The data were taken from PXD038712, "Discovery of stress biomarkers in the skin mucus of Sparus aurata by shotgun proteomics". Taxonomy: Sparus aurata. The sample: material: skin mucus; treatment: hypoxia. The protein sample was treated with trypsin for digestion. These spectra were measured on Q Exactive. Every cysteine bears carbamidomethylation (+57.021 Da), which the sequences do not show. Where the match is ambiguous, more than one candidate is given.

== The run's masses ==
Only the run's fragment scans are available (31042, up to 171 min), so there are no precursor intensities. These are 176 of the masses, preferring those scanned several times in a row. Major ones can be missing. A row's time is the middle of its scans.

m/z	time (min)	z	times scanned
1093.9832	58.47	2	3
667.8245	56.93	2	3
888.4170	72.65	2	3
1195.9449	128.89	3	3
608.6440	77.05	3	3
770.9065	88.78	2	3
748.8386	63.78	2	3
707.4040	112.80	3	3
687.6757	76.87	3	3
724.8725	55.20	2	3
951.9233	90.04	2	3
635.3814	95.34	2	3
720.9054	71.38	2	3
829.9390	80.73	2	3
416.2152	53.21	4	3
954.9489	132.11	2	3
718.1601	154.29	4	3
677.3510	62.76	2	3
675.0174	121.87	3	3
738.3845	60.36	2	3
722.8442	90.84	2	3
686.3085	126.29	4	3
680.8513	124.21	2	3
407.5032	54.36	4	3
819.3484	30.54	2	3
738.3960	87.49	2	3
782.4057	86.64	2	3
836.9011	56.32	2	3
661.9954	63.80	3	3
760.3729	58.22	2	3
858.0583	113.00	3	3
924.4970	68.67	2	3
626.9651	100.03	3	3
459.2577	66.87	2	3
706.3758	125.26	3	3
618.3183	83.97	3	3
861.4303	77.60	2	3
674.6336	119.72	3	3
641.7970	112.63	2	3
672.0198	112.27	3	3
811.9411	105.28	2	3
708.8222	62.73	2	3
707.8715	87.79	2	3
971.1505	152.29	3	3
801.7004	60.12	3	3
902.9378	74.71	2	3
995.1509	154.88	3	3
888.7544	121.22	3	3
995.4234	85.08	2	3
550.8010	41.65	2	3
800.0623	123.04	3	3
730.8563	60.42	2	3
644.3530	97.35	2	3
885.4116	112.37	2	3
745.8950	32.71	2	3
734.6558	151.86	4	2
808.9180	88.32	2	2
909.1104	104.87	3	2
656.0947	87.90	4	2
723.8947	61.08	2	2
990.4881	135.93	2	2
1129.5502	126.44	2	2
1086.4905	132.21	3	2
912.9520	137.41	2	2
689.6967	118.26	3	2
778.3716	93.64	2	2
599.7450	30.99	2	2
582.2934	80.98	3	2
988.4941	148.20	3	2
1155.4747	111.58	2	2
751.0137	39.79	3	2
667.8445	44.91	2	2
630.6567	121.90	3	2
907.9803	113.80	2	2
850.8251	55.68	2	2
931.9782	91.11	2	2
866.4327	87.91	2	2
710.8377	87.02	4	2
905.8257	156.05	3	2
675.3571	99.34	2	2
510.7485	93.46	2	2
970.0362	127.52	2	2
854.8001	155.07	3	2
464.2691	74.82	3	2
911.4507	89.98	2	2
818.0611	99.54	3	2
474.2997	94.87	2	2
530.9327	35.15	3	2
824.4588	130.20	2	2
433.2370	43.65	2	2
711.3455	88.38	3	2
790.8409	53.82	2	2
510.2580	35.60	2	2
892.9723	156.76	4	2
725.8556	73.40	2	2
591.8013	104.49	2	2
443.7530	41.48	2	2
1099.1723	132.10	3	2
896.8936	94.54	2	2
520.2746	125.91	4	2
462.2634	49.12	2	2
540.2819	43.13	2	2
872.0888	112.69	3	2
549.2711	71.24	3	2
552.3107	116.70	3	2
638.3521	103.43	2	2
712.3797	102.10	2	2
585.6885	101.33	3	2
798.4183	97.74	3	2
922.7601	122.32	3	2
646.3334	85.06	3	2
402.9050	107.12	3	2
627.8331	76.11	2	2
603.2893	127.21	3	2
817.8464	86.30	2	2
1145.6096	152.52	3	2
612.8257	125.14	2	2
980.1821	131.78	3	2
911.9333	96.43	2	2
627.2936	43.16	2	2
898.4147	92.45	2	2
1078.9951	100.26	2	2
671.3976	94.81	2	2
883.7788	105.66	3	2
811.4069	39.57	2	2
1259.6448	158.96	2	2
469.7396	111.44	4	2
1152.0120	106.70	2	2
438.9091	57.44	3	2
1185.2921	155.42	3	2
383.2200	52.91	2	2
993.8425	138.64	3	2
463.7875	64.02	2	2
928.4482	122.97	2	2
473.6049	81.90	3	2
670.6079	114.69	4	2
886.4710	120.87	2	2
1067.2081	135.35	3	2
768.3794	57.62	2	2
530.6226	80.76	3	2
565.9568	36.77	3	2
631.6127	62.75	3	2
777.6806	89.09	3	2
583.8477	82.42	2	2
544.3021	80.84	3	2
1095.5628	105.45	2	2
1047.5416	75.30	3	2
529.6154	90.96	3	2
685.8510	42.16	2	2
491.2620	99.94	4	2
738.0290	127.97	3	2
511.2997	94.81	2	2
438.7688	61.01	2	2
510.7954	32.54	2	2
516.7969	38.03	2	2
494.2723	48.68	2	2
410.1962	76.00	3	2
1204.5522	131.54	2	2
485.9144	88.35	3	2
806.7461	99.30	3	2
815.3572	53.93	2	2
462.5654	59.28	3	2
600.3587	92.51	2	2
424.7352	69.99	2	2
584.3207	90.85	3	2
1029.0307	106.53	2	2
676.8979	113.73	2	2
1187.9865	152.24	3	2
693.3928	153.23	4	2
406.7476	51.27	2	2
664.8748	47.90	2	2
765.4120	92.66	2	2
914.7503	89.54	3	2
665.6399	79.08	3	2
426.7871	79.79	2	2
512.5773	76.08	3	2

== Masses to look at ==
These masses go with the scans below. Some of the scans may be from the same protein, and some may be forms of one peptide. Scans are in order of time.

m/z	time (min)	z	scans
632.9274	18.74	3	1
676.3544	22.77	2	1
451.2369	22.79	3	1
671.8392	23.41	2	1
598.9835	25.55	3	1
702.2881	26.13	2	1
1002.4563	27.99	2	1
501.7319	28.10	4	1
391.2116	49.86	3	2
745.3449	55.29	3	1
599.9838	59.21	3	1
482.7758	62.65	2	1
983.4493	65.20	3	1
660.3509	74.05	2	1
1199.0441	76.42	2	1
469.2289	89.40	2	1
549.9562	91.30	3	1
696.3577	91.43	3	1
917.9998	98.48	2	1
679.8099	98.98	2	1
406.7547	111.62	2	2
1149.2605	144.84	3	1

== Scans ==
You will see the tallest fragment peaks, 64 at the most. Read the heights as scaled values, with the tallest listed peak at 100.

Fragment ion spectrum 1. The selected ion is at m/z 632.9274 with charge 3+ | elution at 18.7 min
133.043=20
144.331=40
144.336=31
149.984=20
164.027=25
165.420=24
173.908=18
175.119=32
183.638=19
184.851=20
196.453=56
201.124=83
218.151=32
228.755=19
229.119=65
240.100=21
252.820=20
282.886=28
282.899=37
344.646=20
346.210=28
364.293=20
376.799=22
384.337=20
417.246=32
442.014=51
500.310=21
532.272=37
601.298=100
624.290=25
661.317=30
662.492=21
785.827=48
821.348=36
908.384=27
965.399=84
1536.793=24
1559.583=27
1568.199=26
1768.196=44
Candidates, best first: {"VEQDGM[Oxidation]QQGSCEDAQAK": 0.99}
Source protein: Fetuin B (LOC115591718, A0A671VS13)
Ion assignments:
- immonium C(cam), 133.043
- a2, 201.124
- y2, 218.151
- b2, 229.119
- y3, 346.210
- y4, 417.246
- y5, 532.272
- y6, 661.317
- y7, 821.348
- y8, 908.384
- y9, 965.399

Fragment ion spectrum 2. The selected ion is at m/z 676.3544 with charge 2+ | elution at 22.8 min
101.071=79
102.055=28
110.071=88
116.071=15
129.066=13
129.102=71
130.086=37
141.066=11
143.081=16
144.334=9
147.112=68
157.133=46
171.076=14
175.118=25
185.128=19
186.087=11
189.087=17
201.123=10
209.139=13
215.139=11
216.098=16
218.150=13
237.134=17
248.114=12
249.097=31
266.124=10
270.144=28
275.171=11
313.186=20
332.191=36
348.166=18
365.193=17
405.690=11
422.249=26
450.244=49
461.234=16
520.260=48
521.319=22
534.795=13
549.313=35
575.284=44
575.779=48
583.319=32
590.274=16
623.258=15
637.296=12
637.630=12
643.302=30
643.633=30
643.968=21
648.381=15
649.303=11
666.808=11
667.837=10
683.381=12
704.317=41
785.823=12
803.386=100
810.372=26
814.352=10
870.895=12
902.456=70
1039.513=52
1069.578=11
Candidates, best first: {"AIQHVVNEEGGAK": 0.99}
Source protein: GDP-L-fucose synthase (GFUS, A0A671VU79)
Ion assignments:
- immonium Q, 101.071
- immonium E, 102.055
- immonium H, 110.071
- int GA, 129.066
- y1-18, 129.102
- y1-17, 130.086
- y1, 147.112
- a2, 157.133
- b2, 185.128
- int GGA, 186.087
- y2-17, 201.123
- int HV-28, 209.139
- y2, 218.150
- int HV, 237.134
- int QH, 266.124
- y3, 275.171
- b3, 313.186
- y4, 332.191
- int QHV, 365.193
- a4, 422.249
- b4, 450.244
- y5, 461.234
- y10^2, 520.260
- a5, 521.319
- b5, 549.313
- y11-18^2, 575.284
- y11-17^2, 575.779
- y6, 590.274
- b6, 648.381
- precursor-17^2, 667.837
- y7, 704.317
- y8, 803.386
- y9, 902.456
- y10, 1039.513

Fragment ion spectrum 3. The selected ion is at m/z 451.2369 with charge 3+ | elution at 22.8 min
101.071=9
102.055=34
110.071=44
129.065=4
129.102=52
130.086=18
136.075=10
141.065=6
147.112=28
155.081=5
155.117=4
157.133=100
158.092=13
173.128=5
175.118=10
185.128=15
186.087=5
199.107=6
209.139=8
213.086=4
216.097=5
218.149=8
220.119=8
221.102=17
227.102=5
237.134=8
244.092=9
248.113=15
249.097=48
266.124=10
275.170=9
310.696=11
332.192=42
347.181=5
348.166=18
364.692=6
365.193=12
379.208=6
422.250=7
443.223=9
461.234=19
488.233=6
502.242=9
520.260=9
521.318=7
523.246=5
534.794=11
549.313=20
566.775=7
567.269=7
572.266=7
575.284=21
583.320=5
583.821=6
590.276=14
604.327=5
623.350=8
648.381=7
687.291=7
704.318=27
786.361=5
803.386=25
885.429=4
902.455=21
The same neutral mass as scan 2, at another charge and at about the same time. Shared peaks include scan 2's y3, y4, y5, y6, y7, y8, y9 and y10^2.
Candidates, best first: {"AIQHVVNEEGGAK": 0.99}
Source protein: GDP-L-fucose synthase (GFUS, A0A671VU79)
Ion assignments:
- immonium Q, 101.071
- immonium E, 102.055
- immonium H, 110.071
- int GA, 129.065
- y1-18, 129.102
- y1-17, 130.086
- y1, 147.112
- a2, 157.133
- b2, 185.128
- int GGA, 186.087
- int HV-28, 209.139
- int NE-28, 216.097
- y2, 218.149
- int HV, 237.134
- int NE, 244.092
- int QH, 266.124
- y3, 275.170
- y4, 332.192
- int QHV, 365.193
- int IQH, 379.208
- y5-18, 443.223
- y5, 461.234
- b9-17^2, 502.242
- y10^2, 520.260
- a5, 521.318
- b5, 549.313
- y6-18, 572.266
- y11-18^2, 575.284
- y6, 590.276
- b6, 648.381
- y7-17, 687.291
- y7, 704.318
- y8-17, 786.361
- y8, 803.386
- y9-17, 885.429
- y9, 902.455

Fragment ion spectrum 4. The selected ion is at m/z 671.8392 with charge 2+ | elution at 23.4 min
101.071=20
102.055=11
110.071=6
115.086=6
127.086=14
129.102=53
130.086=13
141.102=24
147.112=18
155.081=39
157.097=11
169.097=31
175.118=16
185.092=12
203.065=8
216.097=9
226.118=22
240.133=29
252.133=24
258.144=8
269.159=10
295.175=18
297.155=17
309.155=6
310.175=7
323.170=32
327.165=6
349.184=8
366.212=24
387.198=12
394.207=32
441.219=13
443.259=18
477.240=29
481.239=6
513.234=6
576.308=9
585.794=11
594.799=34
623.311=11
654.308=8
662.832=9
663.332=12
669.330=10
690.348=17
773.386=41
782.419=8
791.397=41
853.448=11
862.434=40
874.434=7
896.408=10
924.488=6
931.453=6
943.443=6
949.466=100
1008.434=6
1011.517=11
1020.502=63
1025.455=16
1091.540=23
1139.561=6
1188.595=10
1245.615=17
Candidates, best first: {"TTQSAAIIDHER selected as M+1": 0.90}
Source protein: Serine/threonine-protein kinase MRCK alpha (CDC42BPA, A0A671WQL0)
Ion assignments:
- immonium Q, 101.071
- immonium E, 102.055
- immonium H, 110.071
- y1, 175.118
- b2-18, 185.092
- y3, 441.219
- precursor-17^2, 662.832
- precursor-17^2+i, 663.332
- y5, 669.330
- y6, 782.419
- y7, 853.448
- y8, 924.488
- y9, 1011.517
- b10-18, 1020.502

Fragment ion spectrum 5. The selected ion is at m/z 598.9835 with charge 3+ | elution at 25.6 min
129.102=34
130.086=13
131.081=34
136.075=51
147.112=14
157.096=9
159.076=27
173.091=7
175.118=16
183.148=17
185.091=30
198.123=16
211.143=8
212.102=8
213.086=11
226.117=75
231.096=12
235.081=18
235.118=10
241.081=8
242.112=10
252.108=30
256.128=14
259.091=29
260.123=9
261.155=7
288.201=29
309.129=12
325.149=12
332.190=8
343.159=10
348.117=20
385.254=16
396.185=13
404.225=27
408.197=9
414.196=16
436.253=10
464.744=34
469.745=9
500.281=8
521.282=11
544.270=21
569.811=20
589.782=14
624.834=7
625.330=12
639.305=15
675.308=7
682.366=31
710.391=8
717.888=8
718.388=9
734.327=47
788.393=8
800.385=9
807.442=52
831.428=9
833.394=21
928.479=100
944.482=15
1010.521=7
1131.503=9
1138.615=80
Candidates, best first: {"SATTAPQPLPSTNRPEK": 0.99}
Source protein: Phosphatidylinositol 4-phosphate 3-kinase C2 domain-containing subunit alpha (PIK3C2A, A0A671YHS2)
Ion assignments:
- y1-18, 129.102
- y1-17, 130.086
- a2, 131.081
- y1, 147.112
- b2, 159.076
- b3-18, 242.112
- b3, 260.123
- b4-18, 343.159
- b5-18, 414.196
- int PQPL, 436.253
- y8^2, 464.744
- y9^2, 521.282
- y10^2, 569.811
- y11-18^2, 624.834
- b7-18, 639.305
- y12^2, 682.366
- y13^2, 717.888
- y13^2+i, 718.388
- y7, 831.428
- y8, 928.479
- y10, 1138.615

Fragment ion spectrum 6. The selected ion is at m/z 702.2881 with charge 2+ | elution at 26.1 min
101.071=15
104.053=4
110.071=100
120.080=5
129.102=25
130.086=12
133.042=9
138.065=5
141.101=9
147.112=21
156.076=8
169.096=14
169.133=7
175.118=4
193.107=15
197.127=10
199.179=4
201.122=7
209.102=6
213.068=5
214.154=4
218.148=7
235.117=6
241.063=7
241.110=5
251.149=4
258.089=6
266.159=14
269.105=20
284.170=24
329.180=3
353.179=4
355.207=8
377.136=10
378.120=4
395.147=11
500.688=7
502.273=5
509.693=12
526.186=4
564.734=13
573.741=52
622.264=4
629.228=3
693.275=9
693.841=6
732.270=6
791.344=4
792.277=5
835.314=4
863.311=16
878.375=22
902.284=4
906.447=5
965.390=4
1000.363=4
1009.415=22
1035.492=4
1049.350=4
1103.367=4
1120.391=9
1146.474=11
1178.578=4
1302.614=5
Candidates, best first: {"CPHMSCEFAHK": 0.99}
Source protein: Fetuin B (LOC115591718, A0A671VS13)
Ion assignments:
- immonium M, 104.053
- immonium H, 110.071
- immonium F, 120.080
- y1-18, 129.102
- y1-17, 130.086
- a1, 133.042
- y1, 147.112
- int AH, 209.102
- int PH, 235.117
- int HM-28, 241.110
- b2, 258.089
- y2-18, 266.159
- int HM, 269.105
- y2, 284.170
- y3, 355.207
- b3-18, 377.136
- b6-18^2, 378.120
- b3, 395.147
- y4, 502.273
- b4, 526.186
- y9-18^2, 564.734
- y9^2, 573.741
- y10^2, 622.264
- b10^2, 629.228
- precursor-18^2, 693.275
- y6, 791.344
- y7, 878.375
- b7, 902.284
- y8, 1009.415
- b8, 1049.350
- b9, 1120.391
- y9, 1146.474

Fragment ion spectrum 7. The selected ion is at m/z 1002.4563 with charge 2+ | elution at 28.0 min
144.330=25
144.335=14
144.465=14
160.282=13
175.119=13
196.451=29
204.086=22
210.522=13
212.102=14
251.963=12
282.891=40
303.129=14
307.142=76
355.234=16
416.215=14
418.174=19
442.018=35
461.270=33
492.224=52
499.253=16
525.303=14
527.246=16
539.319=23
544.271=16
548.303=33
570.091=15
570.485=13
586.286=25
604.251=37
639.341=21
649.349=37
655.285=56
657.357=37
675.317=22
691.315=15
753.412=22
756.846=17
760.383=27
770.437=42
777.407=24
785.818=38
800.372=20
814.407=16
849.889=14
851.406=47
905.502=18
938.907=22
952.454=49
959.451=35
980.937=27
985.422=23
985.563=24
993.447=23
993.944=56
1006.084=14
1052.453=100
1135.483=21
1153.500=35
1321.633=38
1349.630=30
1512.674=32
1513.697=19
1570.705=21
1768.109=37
Candidates, best first: {"SCEARPVHDTPVYGQCK": 0.99}
Source protein: Fetuin B (LOC115591718, A0A671VS13)
Ion assignments:
- y2, 307.142
- y3-17, 418.174
- y4, 492.224
- b5, 604.251
- y5, 655.285
- b12^2, 675.317
- b13^2, 756.846
- b7, 800.372
- y14^2, 814.407
- y7, 851.406
- y8, 952.454
- precursor-18^2, 993.447
- precursor-17^2, 993.944
- b9, 1052.453
- b10-18, 1135.483
- b10, 1153.500
- a12, 1321.633
- b12, 1349.630
- b13, 1512.674

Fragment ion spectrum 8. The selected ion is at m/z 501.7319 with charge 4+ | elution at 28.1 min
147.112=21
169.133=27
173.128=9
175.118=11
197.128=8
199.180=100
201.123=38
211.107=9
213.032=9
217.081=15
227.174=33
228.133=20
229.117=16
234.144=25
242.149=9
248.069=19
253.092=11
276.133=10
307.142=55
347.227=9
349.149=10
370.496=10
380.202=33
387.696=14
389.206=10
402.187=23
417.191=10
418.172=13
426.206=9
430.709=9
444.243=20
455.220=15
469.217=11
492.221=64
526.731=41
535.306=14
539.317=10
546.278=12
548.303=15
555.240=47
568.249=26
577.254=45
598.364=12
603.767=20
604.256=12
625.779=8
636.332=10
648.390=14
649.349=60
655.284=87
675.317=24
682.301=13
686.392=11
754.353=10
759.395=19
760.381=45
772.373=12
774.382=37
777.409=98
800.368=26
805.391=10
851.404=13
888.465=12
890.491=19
The same neutral mass as scan 7, at another charge and at about the same time. The peaks in common include that scan's b7, b12^2, y2, y4, y5 and y7.
Candidates, best first: {"SCEARPVHDTPVYGQCK": 0.99}
Source protein: Fetuin B (LOC115591718, A0A671VS13)
Ion assignments:
- y1, 147.112
- b2, 248.069
- y2, 307.142
- int YGQ, 349.149
- y10^3, 402.187
- y3-18, 417.191
- y3-17, 418.172
- y7^2, 426.206
- b8^2, 469.217
- y4, 492.221
- b9^2, 526.731
- b10-18^2, 568.249
- b10^2, 577.254
- b11^2, 625.779
- y5, 655.284
- b12^2, 675.317
- y6, 754.353
- a7, 772.373
- b7, 800.368
- y14-18^2, 805.391
- y7, 851.404
Likely interfering peptide: LLQTSNISK (2+), giving b2 227.174, y2 234.144, y3 347.227, y5 548.303, y6 649.349, y7 777.409, y8 890.491

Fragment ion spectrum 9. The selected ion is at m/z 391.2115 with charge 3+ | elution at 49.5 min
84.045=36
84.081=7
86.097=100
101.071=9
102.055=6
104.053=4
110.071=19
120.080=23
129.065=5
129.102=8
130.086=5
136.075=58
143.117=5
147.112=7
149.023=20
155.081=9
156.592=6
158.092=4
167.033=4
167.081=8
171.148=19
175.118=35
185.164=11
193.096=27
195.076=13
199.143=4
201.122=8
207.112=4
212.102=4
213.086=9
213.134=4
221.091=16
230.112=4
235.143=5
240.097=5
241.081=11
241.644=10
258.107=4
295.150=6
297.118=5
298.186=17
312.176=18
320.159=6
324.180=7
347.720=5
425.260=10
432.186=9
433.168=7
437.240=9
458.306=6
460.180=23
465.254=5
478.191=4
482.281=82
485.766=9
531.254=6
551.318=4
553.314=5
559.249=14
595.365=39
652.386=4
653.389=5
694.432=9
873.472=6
Candidates, best first: {"QEGYVLGLHR": 0.99}
Source protein: Fetuin B (LOC115591718, A0A671VS13)
Ion assignments:
- immonium E-18, 84.045
- immonium L/I, 86.097
- a1, 101.071
- immonium E, 102.055
- immonium H, 110.071
- immonium Y, 136.075
- y2^2, 156.592
- y1-17, 158.092
- y1, 175.118
- int GY-28, 193.096
- y3^2, 213.134
- int GY, 221.091
- a2, 230.112
- b2-18, 240.097
- b2-17, 241.081
- y4^2, 241.644
- b2, 258.107
- y2-17, 295.150
- b3-18, 297.118
- y5^2, 298.186
- y2, 312.176
- int GYV, 320.159
- y6^2, 347.720
- y3, 425.260
- b4-18, 460.180
- y4-17, 465.254
- b4, 478.191
- y4, 482.281
- b5-18, 559.249
- y5, 595.365
- y6, 694.432

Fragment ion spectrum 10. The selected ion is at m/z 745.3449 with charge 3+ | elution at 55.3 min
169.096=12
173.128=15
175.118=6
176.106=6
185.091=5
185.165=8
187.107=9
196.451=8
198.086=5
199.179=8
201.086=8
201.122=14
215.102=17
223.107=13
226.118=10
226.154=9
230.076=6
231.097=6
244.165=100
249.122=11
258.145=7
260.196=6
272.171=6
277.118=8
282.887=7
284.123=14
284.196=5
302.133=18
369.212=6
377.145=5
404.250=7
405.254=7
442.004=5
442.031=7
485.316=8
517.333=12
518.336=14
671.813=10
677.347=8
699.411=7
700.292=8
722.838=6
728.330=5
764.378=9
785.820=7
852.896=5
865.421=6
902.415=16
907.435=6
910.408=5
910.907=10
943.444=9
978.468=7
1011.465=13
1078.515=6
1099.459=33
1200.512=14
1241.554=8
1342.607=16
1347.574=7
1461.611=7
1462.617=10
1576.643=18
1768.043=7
Candidates, best first: {"VDSIDNFTPSNTPSREDDPK": 0.90}
Source protein: Serine/threonine-protein kinase MRCK alpha (CDC42BPA, A0A671WQL0)
Ion assignments:
- a2, 187.107
- b2, 215.102
- y2-18, 226.154
- y2, 244.165
- b3-18, 284.123
- b3, 302.133
- int DNF, 377.145
- y12^2, 671.813
- int PSREDD, 700.292
- y15^2, 852.896
- y16^2, 910.408
- y16^2+i, 910.907
- y8, 943.444
- y12, 1342.607

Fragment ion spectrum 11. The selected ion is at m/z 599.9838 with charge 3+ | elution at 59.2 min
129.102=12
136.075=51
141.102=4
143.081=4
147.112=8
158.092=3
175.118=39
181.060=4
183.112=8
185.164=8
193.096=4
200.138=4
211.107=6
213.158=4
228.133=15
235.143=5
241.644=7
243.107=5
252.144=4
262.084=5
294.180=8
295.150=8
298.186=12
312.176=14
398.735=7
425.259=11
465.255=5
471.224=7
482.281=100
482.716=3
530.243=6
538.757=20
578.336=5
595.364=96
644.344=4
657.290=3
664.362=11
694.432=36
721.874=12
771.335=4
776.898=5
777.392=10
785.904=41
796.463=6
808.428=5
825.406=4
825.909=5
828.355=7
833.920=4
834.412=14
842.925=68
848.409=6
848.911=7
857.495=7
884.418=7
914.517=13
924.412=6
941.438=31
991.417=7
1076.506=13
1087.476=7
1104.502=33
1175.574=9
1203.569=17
Compared with scan 9, the neutral mass is about 626.32 Da heavier. Recurring here: scan 9's y1, y2, y3, y4, y4^2, y5, y5^2 and y6. Moved by the same mass: that scan's b2 to 884.418 (b7 here), b4 to 1104.502 (b9 here).
Candidates, best first: {"INQDRQEGYVLGLHR": 0.99}
Source protein: Fetuin B (LOC115591718, A0A671VS13)
Ion assignments:
- immonium Y, 136.075
- y1-17, 158.092
- y1, 175.118
- int VL-28, 185.164
- a2, 200.138
- b2-17, 211.107
- int VL, 213.158
- b2, 228.133
- y4^2, 241.644
- int NQ, 243.107
- y2-17, 295.150
- y5^2, 298.186
- y2, 312.176
- y3, 425.259
- y4-17, 465.255
- y4, 482.281
- y5-17, 578.336
- y5, 595.364
- y11^2, 664.362
- y6, 694.432
- y12^2, 721.874
- y13-18^2, 776.898
- y13-17^2, 777.392
- y13^2, 785.904
- y14-18^2, 833.920
- y14-17^2, 834.412
- y14^2, 842.925
- y7, 857.495
- b7, 884.418
- y8, 914.517
- b8-17, 924.412
- b8, 941.438
- a9, 1076.506
- b9-17, 1087.476
- b9, 1104.502
- a10, 1175.574
- b10, 1203.569

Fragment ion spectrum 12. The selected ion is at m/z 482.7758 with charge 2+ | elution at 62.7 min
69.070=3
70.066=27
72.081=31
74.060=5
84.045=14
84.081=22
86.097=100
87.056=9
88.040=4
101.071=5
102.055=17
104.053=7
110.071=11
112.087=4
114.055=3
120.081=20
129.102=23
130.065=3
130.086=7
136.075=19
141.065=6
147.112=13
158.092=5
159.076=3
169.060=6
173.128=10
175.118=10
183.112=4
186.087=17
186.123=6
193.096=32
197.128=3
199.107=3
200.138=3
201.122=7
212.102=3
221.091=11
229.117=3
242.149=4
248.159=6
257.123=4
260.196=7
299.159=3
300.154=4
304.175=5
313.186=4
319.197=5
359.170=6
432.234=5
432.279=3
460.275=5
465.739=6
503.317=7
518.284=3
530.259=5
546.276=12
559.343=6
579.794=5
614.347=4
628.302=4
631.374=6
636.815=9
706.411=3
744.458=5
Candidates, best first: {"GYLQALATK": 0.99}
Source protein: Serine/threonine-protein kinase MRCK alpha (CDC42BPA, A0A671WQL0)
Ion assignments:
- immonium T, 74.060
- immonium Q-17, 84.045
- immonium K-17, 84.081
- immonium L/I, 86.097
- immonium Q, 101.071
- y1-18, 129.102
- y1-17, 130.086
- immonium Y, 136.075
- y1, 147.112
- a2, 193.096
- b2, 221.091
- y2, 248.159
- int LQA, 313.186
- y3, 319.197
- y4, 432.279
- y5, 503.317
- y6-17, 614.347
- y6, 631.374
- y7, 744.458

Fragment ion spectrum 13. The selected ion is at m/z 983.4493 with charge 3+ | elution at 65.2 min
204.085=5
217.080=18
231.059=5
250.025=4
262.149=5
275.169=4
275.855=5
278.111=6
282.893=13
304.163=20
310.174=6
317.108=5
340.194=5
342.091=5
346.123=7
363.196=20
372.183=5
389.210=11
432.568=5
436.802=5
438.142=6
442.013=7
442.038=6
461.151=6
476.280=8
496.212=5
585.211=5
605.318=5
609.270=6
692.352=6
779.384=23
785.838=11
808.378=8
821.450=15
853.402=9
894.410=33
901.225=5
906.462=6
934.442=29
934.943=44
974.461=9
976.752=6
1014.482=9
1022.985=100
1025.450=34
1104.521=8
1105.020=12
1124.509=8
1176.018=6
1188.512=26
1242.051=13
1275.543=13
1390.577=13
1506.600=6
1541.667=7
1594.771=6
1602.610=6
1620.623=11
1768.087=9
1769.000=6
Candidates, best first: {"GVFYNCYPPQEGKTDGTETTSNINQK": 0.60}
Source protein: Prolyl endopeptidase (LOC115579481, A0A671VWZ2), if the peptide is right
Ion assignments:
- y2, 275.169
- b3, 304.163
- y3-17, 372.183
- y3, 389.210
- int YNC, 438.142
- int FYNC, 585.211
- y18^2, 974.461
- y19-17^2, 1014.482
- y19^2, 1022.985
- y20^2, 1104.521
- y20^2+i, 1105.020
- y21-17^2, 1176.018

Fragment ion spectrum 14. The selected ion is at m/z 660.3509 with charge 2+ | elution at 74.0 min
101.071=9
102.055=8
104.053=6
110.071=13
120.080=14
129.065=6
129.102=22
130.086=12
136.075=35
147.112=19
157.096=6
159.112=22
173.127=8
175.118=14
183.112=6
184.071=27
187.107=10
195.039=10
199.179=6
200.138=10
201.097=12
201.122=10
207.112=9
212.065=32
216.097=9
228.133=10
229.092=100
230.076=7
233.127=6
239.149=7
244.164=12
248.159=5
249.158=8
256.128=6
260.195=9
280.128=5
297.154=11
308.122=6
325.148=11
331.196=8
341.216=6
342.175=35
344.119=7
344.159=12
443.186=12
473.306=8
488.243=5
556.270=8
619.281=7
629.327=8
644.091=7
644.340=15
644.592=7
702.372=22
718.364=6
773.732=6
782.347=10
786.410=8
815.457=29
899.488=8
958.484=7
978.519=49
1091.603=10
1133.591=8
Candidates, best first: {"NNIYINDNVLK": 0.99}
Source protein: GDP-L-fucose synthase (GFUS, A0A671VU79)
Ion assignments:
- y1-18, 129.102
- y1-17, 130.086
- immonium Y, 136.075
- y1, 147.112
- int NI-28, 200.138
- a2, 201.097
- b2-17, 212.065
- int NI, 228.133
- b2, 229.092
- int ND, 230.076
- y2, 260.195
- b3-17, 325.148
- b3, 342.175
- int NDN, 344.119
- int NDNV, 443.186
- y4, 473.306
- y6, 702.372
- y7, 815.457
- y8, 978.519
- y9, 1091.603

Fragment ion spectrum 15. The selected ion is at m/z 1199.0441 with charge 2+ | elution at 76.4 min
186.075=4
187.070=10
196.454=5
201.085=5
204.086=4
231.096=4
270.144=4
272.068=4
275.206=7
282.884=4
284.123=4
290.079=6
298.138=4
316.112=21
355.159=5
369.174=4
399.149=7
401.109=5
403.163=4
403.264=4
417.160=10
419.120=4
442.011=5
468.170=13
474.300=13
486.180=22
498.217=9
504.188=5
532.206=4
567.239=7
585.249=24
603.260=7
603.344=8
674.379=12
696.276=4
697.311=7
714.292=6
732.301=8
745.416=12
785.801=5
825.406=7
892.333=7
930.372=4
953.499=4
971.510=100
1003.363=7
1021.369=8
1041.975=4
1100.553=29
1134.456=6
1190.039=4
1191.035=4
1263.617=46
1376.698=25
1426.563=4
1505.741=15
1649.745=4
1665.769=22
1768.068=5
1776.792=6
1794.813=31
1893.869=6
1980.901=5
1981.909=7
Candidates, best first: {"DAETSVECEIYEPEAAEAQKK": 0.99}
Source protein: Fetuin B (LOC115591718, A0A671VS13)
Ion assignments:
- b2, 187.070
- int AE, 201.085
- int ET, 231.096
- int EC-18, 272.068
- y2, 275.206
- int EC, 290.079
- int PEA, 298.138
- b3, 316.112
- int PEAA, 369.174
- b4-18, 399.149
- int ECE-18, 401.109
- int CEI, 403.163
- y3, 403.264
- b4, 417.160
- int ECE, 419.120
- y4, 474.300
- b5-18, 486.180
- int PEAAE, 498.217
- b5, 504.188
- int ECEI, 532.206
- b6-18, 585.249
- b6, 603.260
- y5, 603.344
- y6, 674.379
- b7-18, 714.292
- b7, 732.301
- y7, 745.416
- b8, 892.333
- y9-18, 953.499
- y9, 971.510
- b9-18, 1003.363
- b9, 1021.369
- y10, 1100.553
- b10, 1134.456
- precursor-18^2, 1190.039
- y11, 1263.617
- y12, 1376.698
- b12, 1426.563
- y13, 1505.741
- y14, 1665.769
- y15-18, 1776.792
- y15, 1794.813
- y16, 1893.869
- y17, 1980.901
- y17+i, 1981.909

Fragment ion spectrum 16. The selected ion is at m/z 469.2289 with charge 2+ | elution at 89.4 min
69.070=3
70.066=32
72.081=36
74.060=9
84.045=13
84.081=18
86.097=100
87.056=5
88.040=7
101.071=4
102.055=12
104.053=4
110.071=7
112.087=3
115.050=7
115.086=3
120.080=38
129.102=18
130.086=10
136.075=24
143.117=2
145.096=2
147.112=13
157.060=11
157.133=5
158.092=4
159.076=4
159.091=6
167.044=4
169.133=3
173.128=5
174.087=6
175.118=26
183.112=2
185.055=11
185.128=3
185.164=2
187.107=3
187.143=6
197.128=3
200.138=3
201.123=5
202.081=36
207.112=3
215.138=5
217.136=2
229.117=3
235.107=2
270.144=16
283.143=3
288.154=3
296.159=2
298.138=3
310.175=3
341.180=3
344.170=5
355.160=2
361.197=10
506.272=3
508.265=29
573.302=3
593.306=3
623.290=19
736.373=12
Candidates, best first: {"SNLDFWR": 0.99}
Source protein: GDP-L-fucose synthase (GFUS, A0A671VU79)
Ion assignments:
- immonium L/I, 86.097
- immonium N, 87.056
- immonium D, 88.040
- immonium R-17, 112.087
- immonium F, 120.080
- y1-17, 158.092
- immonium W, 159.091
- a2, 174.087
- y1, 175.118
- b2-17, 185.055
- int LD-28, 201.123
- b2, 202.081
- int LD, 229.117
- b3-17, 298.138
- y2-17, 344.170
- y2, 361.197
- y3, 508.265
- y4, 623.290
- y5, 736.373

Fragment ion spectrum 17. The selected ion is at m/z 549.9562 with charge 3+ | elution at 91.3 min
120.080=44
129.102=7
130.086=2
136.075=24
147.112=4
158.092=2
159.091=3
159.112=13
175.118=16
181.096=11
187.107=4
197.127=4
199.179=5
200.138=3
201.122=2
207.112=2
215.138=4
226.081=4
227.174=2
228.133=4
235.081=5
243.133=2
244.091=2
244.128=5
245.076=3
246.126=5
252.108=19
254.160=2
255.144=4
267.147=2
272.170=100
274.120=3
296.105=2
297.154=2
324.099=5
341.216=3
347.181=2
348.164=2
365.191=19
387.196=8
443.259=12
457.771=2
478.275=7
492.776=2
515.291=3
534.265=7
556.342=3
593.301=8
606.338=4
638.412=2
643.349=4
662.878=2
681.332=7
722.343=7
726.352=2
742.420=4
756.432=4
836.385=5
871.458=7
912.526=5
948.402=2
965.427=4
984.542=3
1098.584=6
Candidates, best first: {"YCLINIDIQKPDR": 0.70, "YCLINIDIQKDPR": 0.30}
The peaks leave doubt about the order of one residue pair.
Source protein: Prolyl endopeptidase (LOC115579481, A0A671VWZ2), if the peptide is right
Ion assignments for the leading candidate:
- immonium Y, 136.075
- y1-17, 158.092
- y1, 175.118
- a2, 296.105
- b2, 324.099
- y3, 387.196
- y8^2, 492.776
- y4, 515.291
- y10^2, 606.338
- y5, 643.349
- y11^2, 662.878
- y6, 756.432
- y7, 871.458
- y8, 984.542
- y9, 1098.584

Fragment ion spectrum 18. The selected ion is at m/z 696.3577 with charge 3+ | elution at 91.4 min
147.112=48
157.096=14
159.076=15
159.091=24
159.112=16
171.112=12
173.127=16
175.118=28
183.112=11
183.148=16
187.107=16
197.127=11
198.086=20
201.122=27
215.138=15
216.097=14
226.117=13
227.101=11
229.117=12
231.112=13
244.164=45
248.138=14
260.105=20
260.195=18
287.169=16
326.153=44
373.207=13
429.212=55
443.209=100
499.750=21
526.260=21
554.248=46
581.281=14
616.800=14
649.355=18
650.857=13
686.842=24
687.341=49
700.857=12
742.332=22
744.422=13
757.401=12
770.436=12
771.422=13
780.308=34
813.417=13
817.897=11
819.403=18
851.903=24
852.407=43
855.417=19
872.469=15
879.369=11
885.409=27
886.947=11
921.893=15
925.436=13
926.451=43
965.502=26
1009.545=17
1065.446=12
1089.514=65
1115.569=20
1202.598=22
Candidates, best first: {"GTGVMQIYEVQHGEAQLVK": 0.98}
Source protein: Dynein axonemal assembly factor 10 (DNAAF10, A0A671X4C9)
Ion assignments:
- y1, 147.112
- b2, 159.076
- b3-18, 198.086
- b3, 216.097
- y4^2, 244.164
- b7, 687.341
- y12^2, 700.857
- y7, 744.422
- y13^2, 757.401
- y15^2, 886.947
- y9, 1009.545

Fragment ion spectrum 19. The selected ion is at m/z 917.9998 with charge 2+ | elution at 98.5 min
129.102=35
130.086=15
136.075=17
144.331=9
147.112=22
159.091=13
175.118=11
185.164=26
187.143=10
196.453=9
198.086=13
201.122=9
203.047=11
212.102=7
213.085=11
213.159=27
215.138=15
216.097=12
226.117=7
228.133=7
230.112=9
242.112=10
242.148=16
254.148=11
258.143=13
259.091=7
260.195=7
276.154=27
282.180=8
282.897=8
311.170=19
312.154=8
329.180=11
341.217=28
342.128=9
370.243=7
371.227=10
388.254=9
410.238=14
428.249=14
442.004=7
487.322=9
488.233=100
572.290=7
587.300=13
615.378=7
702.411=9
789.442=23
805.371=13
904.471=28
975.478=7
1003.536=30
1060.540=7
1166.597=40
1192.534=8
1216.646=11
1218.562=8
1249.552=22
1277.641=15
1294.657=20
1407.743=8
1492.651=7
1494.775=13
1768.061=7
Candidates, best first: {"VLQSLQYVDSSGAVQLK": 0.99}
Source protein: SKI2 subunit of superkiller complex (SKIC2, A0A671WY58)
Ion assignments:
- y1-18, 129.102
- y1-17, 130.086
- immonium Y, 136.075
- y1, 147.112
- a2, 185.164
- int QS-18, 198.086
- int SL, 201.122
- b2, 213.159
- int QS, 216.097
- int VQ, 228.133
- int LQ, 242.148
- y2, 260.195
- int LQS-18, 311.170
- int LQS, 329.180
- b3, 341.217
- y3-18, 370.243
- y3-17, 371.227
- y3, 388.254
- b4-18, 410.238
- b4, 428.249
- y4, 487.322
- y6, 615.378
- y7, 702.411
- y8, 789.442
- y9, 904.471
- y10, 1003.536
- y11, 1166.597
- b12, 1277.641
- y12, 1294.657
- y13, 1407.743
- y14, 1494.775
Likely interfering peptide: LTGAGWGGCAVSMVPDEK (2+), giving b2 215.138, y2 276.154, y4 488.233, y5 587.300, y7 805.371, y9 975.478, y11 1192.534, y12 1249.552, y14 1492.651

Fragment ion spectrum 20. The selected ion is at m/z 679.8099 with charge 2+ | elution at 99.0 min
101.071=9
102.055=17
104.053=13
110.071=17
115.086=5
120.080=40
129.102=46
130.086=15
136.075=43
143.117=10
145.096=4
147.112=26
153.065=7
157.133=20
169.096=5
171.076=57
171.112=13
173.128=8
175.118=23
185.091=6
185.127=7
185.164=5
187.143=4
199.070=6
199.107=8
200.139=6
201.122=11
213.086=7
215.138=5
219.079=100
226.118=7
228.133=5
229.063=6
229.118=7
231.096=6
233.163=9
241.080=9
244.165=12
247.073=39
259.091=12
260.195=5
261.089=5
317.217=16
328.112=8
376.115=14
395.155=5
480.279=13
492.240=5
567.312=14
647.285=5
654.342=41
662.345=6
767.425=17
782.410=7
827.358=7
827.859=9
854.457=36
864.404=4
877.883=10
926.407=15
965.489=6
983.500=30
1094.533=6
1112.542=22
Candidates, best first: {"DMEESLSSYGLK": 0.99}
Source protein: BAG family molecular chaperone regulator 1 (BAG1, A0A671V950)
Ion assignments:
- immonium E, 102.055
- immonium M, 104.053
- y1-18, 129.102
- y1-17, 130.086
- immonium Y, 136.075
- int GL-28, 143.117
- y1, 147.112
- int GL, 171.112
- int SL-28, 173.128
- int SL, 201.122
- a2, 219.079
- b2-18, 229.063
- int EE-28, 231.096
- int EE-18, 241.080
- b2, 247.073
- int EE, 259.091
- y2, 260.195
- int ME, 261.089
- y3, 317.217
- b3, 376.115
- int SSYG, 395.155
- y4, 480.279
- y5, 567.312
- y6, 654.342
- y7, 767.425
- y8, 854.457
- y9-18, 965.489
- y9, 983.500
- y10-18, 1094.533
- y10, 1112.542

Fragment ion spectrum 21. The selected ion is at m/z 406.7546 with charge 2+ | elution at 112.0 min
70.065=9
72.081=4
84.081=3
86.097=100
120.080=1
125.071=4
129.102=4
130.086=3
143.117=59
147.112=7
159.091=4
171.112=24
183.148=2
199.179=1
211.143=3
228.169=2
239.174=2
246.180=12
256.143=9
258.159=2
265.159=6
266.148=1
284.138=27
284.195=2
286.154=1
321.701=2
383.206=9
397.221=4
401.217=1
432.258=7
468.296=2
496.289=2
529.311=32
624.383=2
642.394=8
Candidates, best first: {"GLLPWVK": 0.99}
Source protein: Prolyl endopeptidase (LOC115579481, A0A671VWZ2)
Ion assignments:
- immonium P, 70.065
- immonium V, 72.081
- immonium K-17, 84.081
- immonium L/I, 86.097
- y1-18, 129.102
- y1-17, 130.086
- a2, 143.117
- y1, 147.112
- immonium W, 159.091
- b2, 171.112
- int LP-28, 183.148
- int LP, 211.143
- y2-18, 228.169
- y2, 246.180
- int PW-28, 256.143
- int WV-28, 258.159
- y4^2, 265.159
- int PW, 284.138
- b3, 284.195
- int WV, 286.154
- y5^2, 321.701
- int PWV, 383.206
- int LPW, 397.221
- y3, 432.258
- int LPWV, 496.289
- y4, 529.311
- y5, 642.394

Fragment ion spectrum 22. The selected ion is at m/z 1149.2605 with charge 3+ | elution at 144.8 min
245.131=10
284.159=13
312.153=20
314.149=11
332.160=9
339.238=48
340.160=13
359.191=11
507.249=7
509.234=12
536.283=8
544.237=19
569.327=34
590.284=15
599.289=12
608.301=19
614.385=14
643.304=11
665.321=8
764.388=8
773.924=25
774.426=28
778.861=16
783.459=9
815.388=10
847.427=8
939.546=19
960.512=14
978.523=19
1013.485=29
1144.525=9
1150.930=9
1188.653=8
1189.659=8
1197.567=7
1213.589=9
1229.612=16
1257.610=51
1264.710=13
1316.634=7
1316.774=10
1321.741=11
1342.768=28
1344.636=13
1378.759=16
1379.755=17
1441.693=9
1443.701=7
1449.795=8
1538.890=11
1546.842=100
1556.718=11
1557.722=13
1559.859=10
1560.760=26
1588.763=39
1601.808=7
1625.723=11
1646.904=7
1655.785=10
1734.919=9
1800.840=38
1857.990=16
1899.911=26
Candidates, best first: {"MLPAMDRPMTLPSFPDVPAGGPEVGVTLPLKPD": 0.98}
Source protein: Fetuin B (LOC115591718, A0A671VS13)
Ion assignments:
- b2, 245.131
- int PDV, 312.153
- int PSF-18, 314.149
- int PSF, 332.160
- int PLK, 339.238
- y3, 359.191
- int PAGGPE, 509.234
- int PSFPD, 544.237
- y5, 569.327
- int PSFPDV, 643.304
- y16^2, 773.924
- y16^2+i, 774.426
- y7, 783.459
- b7, 815.388
- y9, 939.546
- b10, 1144.525
- a11, 1229.612
- b11, 1257.610
- y12, 1264.710
- y13, 1321.741
- y14, 1378.759
- y14+i, 1379.755
- b13, 1441.693
- y15, 1449.795
- y16, 1546.842
- a14, 1560.760
- b14, 1588.763
- b16, 1800.840
- y19, 1857.990
- b17, 1899.911

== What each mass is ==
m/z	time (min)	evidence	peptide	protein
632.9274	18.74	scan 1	VEQDGM[Oxidation]QQGSCEDAQAK	Fetuin B (A0A671VS13)
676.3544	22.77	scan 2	AIQHVVNEEGGAK	GFUS
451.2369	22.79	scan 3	AIQHVVNEEGGAK	GFUS
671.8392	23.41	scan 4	TTQSAAIIDHER selected as M+1	CDC42BPA
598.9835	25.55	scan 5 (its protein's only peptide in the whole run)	SATTAPQPLPSTNRPEK	PIK3C2A (rests on one peptide)
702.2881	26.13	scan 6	CPHMSCEFAHK	Fetuin B (A0A671VS13)
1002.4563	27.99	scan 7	SCEARPVHDTPVYGQCK	Fetuin B (A0A671VS13)
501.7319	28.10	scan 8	SCEARPVHDTPVYGQCK	Fetuin B (A0A671VS13)
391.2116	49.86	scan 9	QEGYVLGLHR	Fetuin B (A0A671VS13)
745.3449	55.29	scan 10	VDSIDNFTPSNTPSREDDPK	CDC42BPA
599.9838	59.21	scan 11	INQDRQEGYVLGLHR	Fetuin B (A0A671VS13)
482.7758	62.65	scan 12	GYLQALATK	CDC42BPA
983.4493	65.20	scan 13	GVFYNCYPPQEGKTDGTETTSNINQK (uncertain)	Prolyl endopeptidase (A0A671VWZ2), if the peptide is right
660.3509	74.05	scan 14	NNIYINDNVLK	GFUS
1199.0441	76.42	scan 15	DAETSVECEIYEPEAAEAQKK	Fetuin B (A0A671VS13)
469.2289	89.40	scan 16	SNLDFWR	GFUS
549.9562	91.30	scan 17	YCLINIDIQKPDR (uncertain)	Prolyl endopeptidase (A0A671VWZ2), if the peptide is right
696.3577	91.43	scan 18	GTGVMQIYEVQHGEAQLVK	DNAAF10
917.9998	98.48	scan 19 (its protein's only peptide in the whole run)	VLQSLQYVDSSGAVQLK	SKIC2 (rests on one peptide)
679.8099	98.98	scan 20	DMEESLSSYGLK	BAG1
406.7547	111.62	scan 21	GLLPWVK	Prolyl endopeptidase (A0A671VWZ2)
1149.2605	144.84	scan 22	MLPAMDRPMTLPSFPDVPAGGPEVGVTLPLKPD	Fetuin B (A0A671VS13)

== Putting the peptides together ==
- Scans 1, 6, 7, 8, 9, 11, 15 and 22: 7 peptides of Fetuin B (LOC115591718, A0A671VS13). These scans cover residues 106-122, 132-146, 183-199, 308-318, 332-352 and 514-546 of its 592 residues.
- Scans 2, 3, 14 and 16: 3 peptides of GDP-L-fucose synthase (GFUS, A0A671VU79). These scans cover residues 38-50 and 99-116 of its 338 residues.
- Scans 4, 10 and 12: 3 peptides of Serine/threonine-protein kinase MRCK alpha (CDC42BPA, A0A671WQL0). These scans cover residues 844-852, 990-1009 and 1278-1289 of its 1761 residues.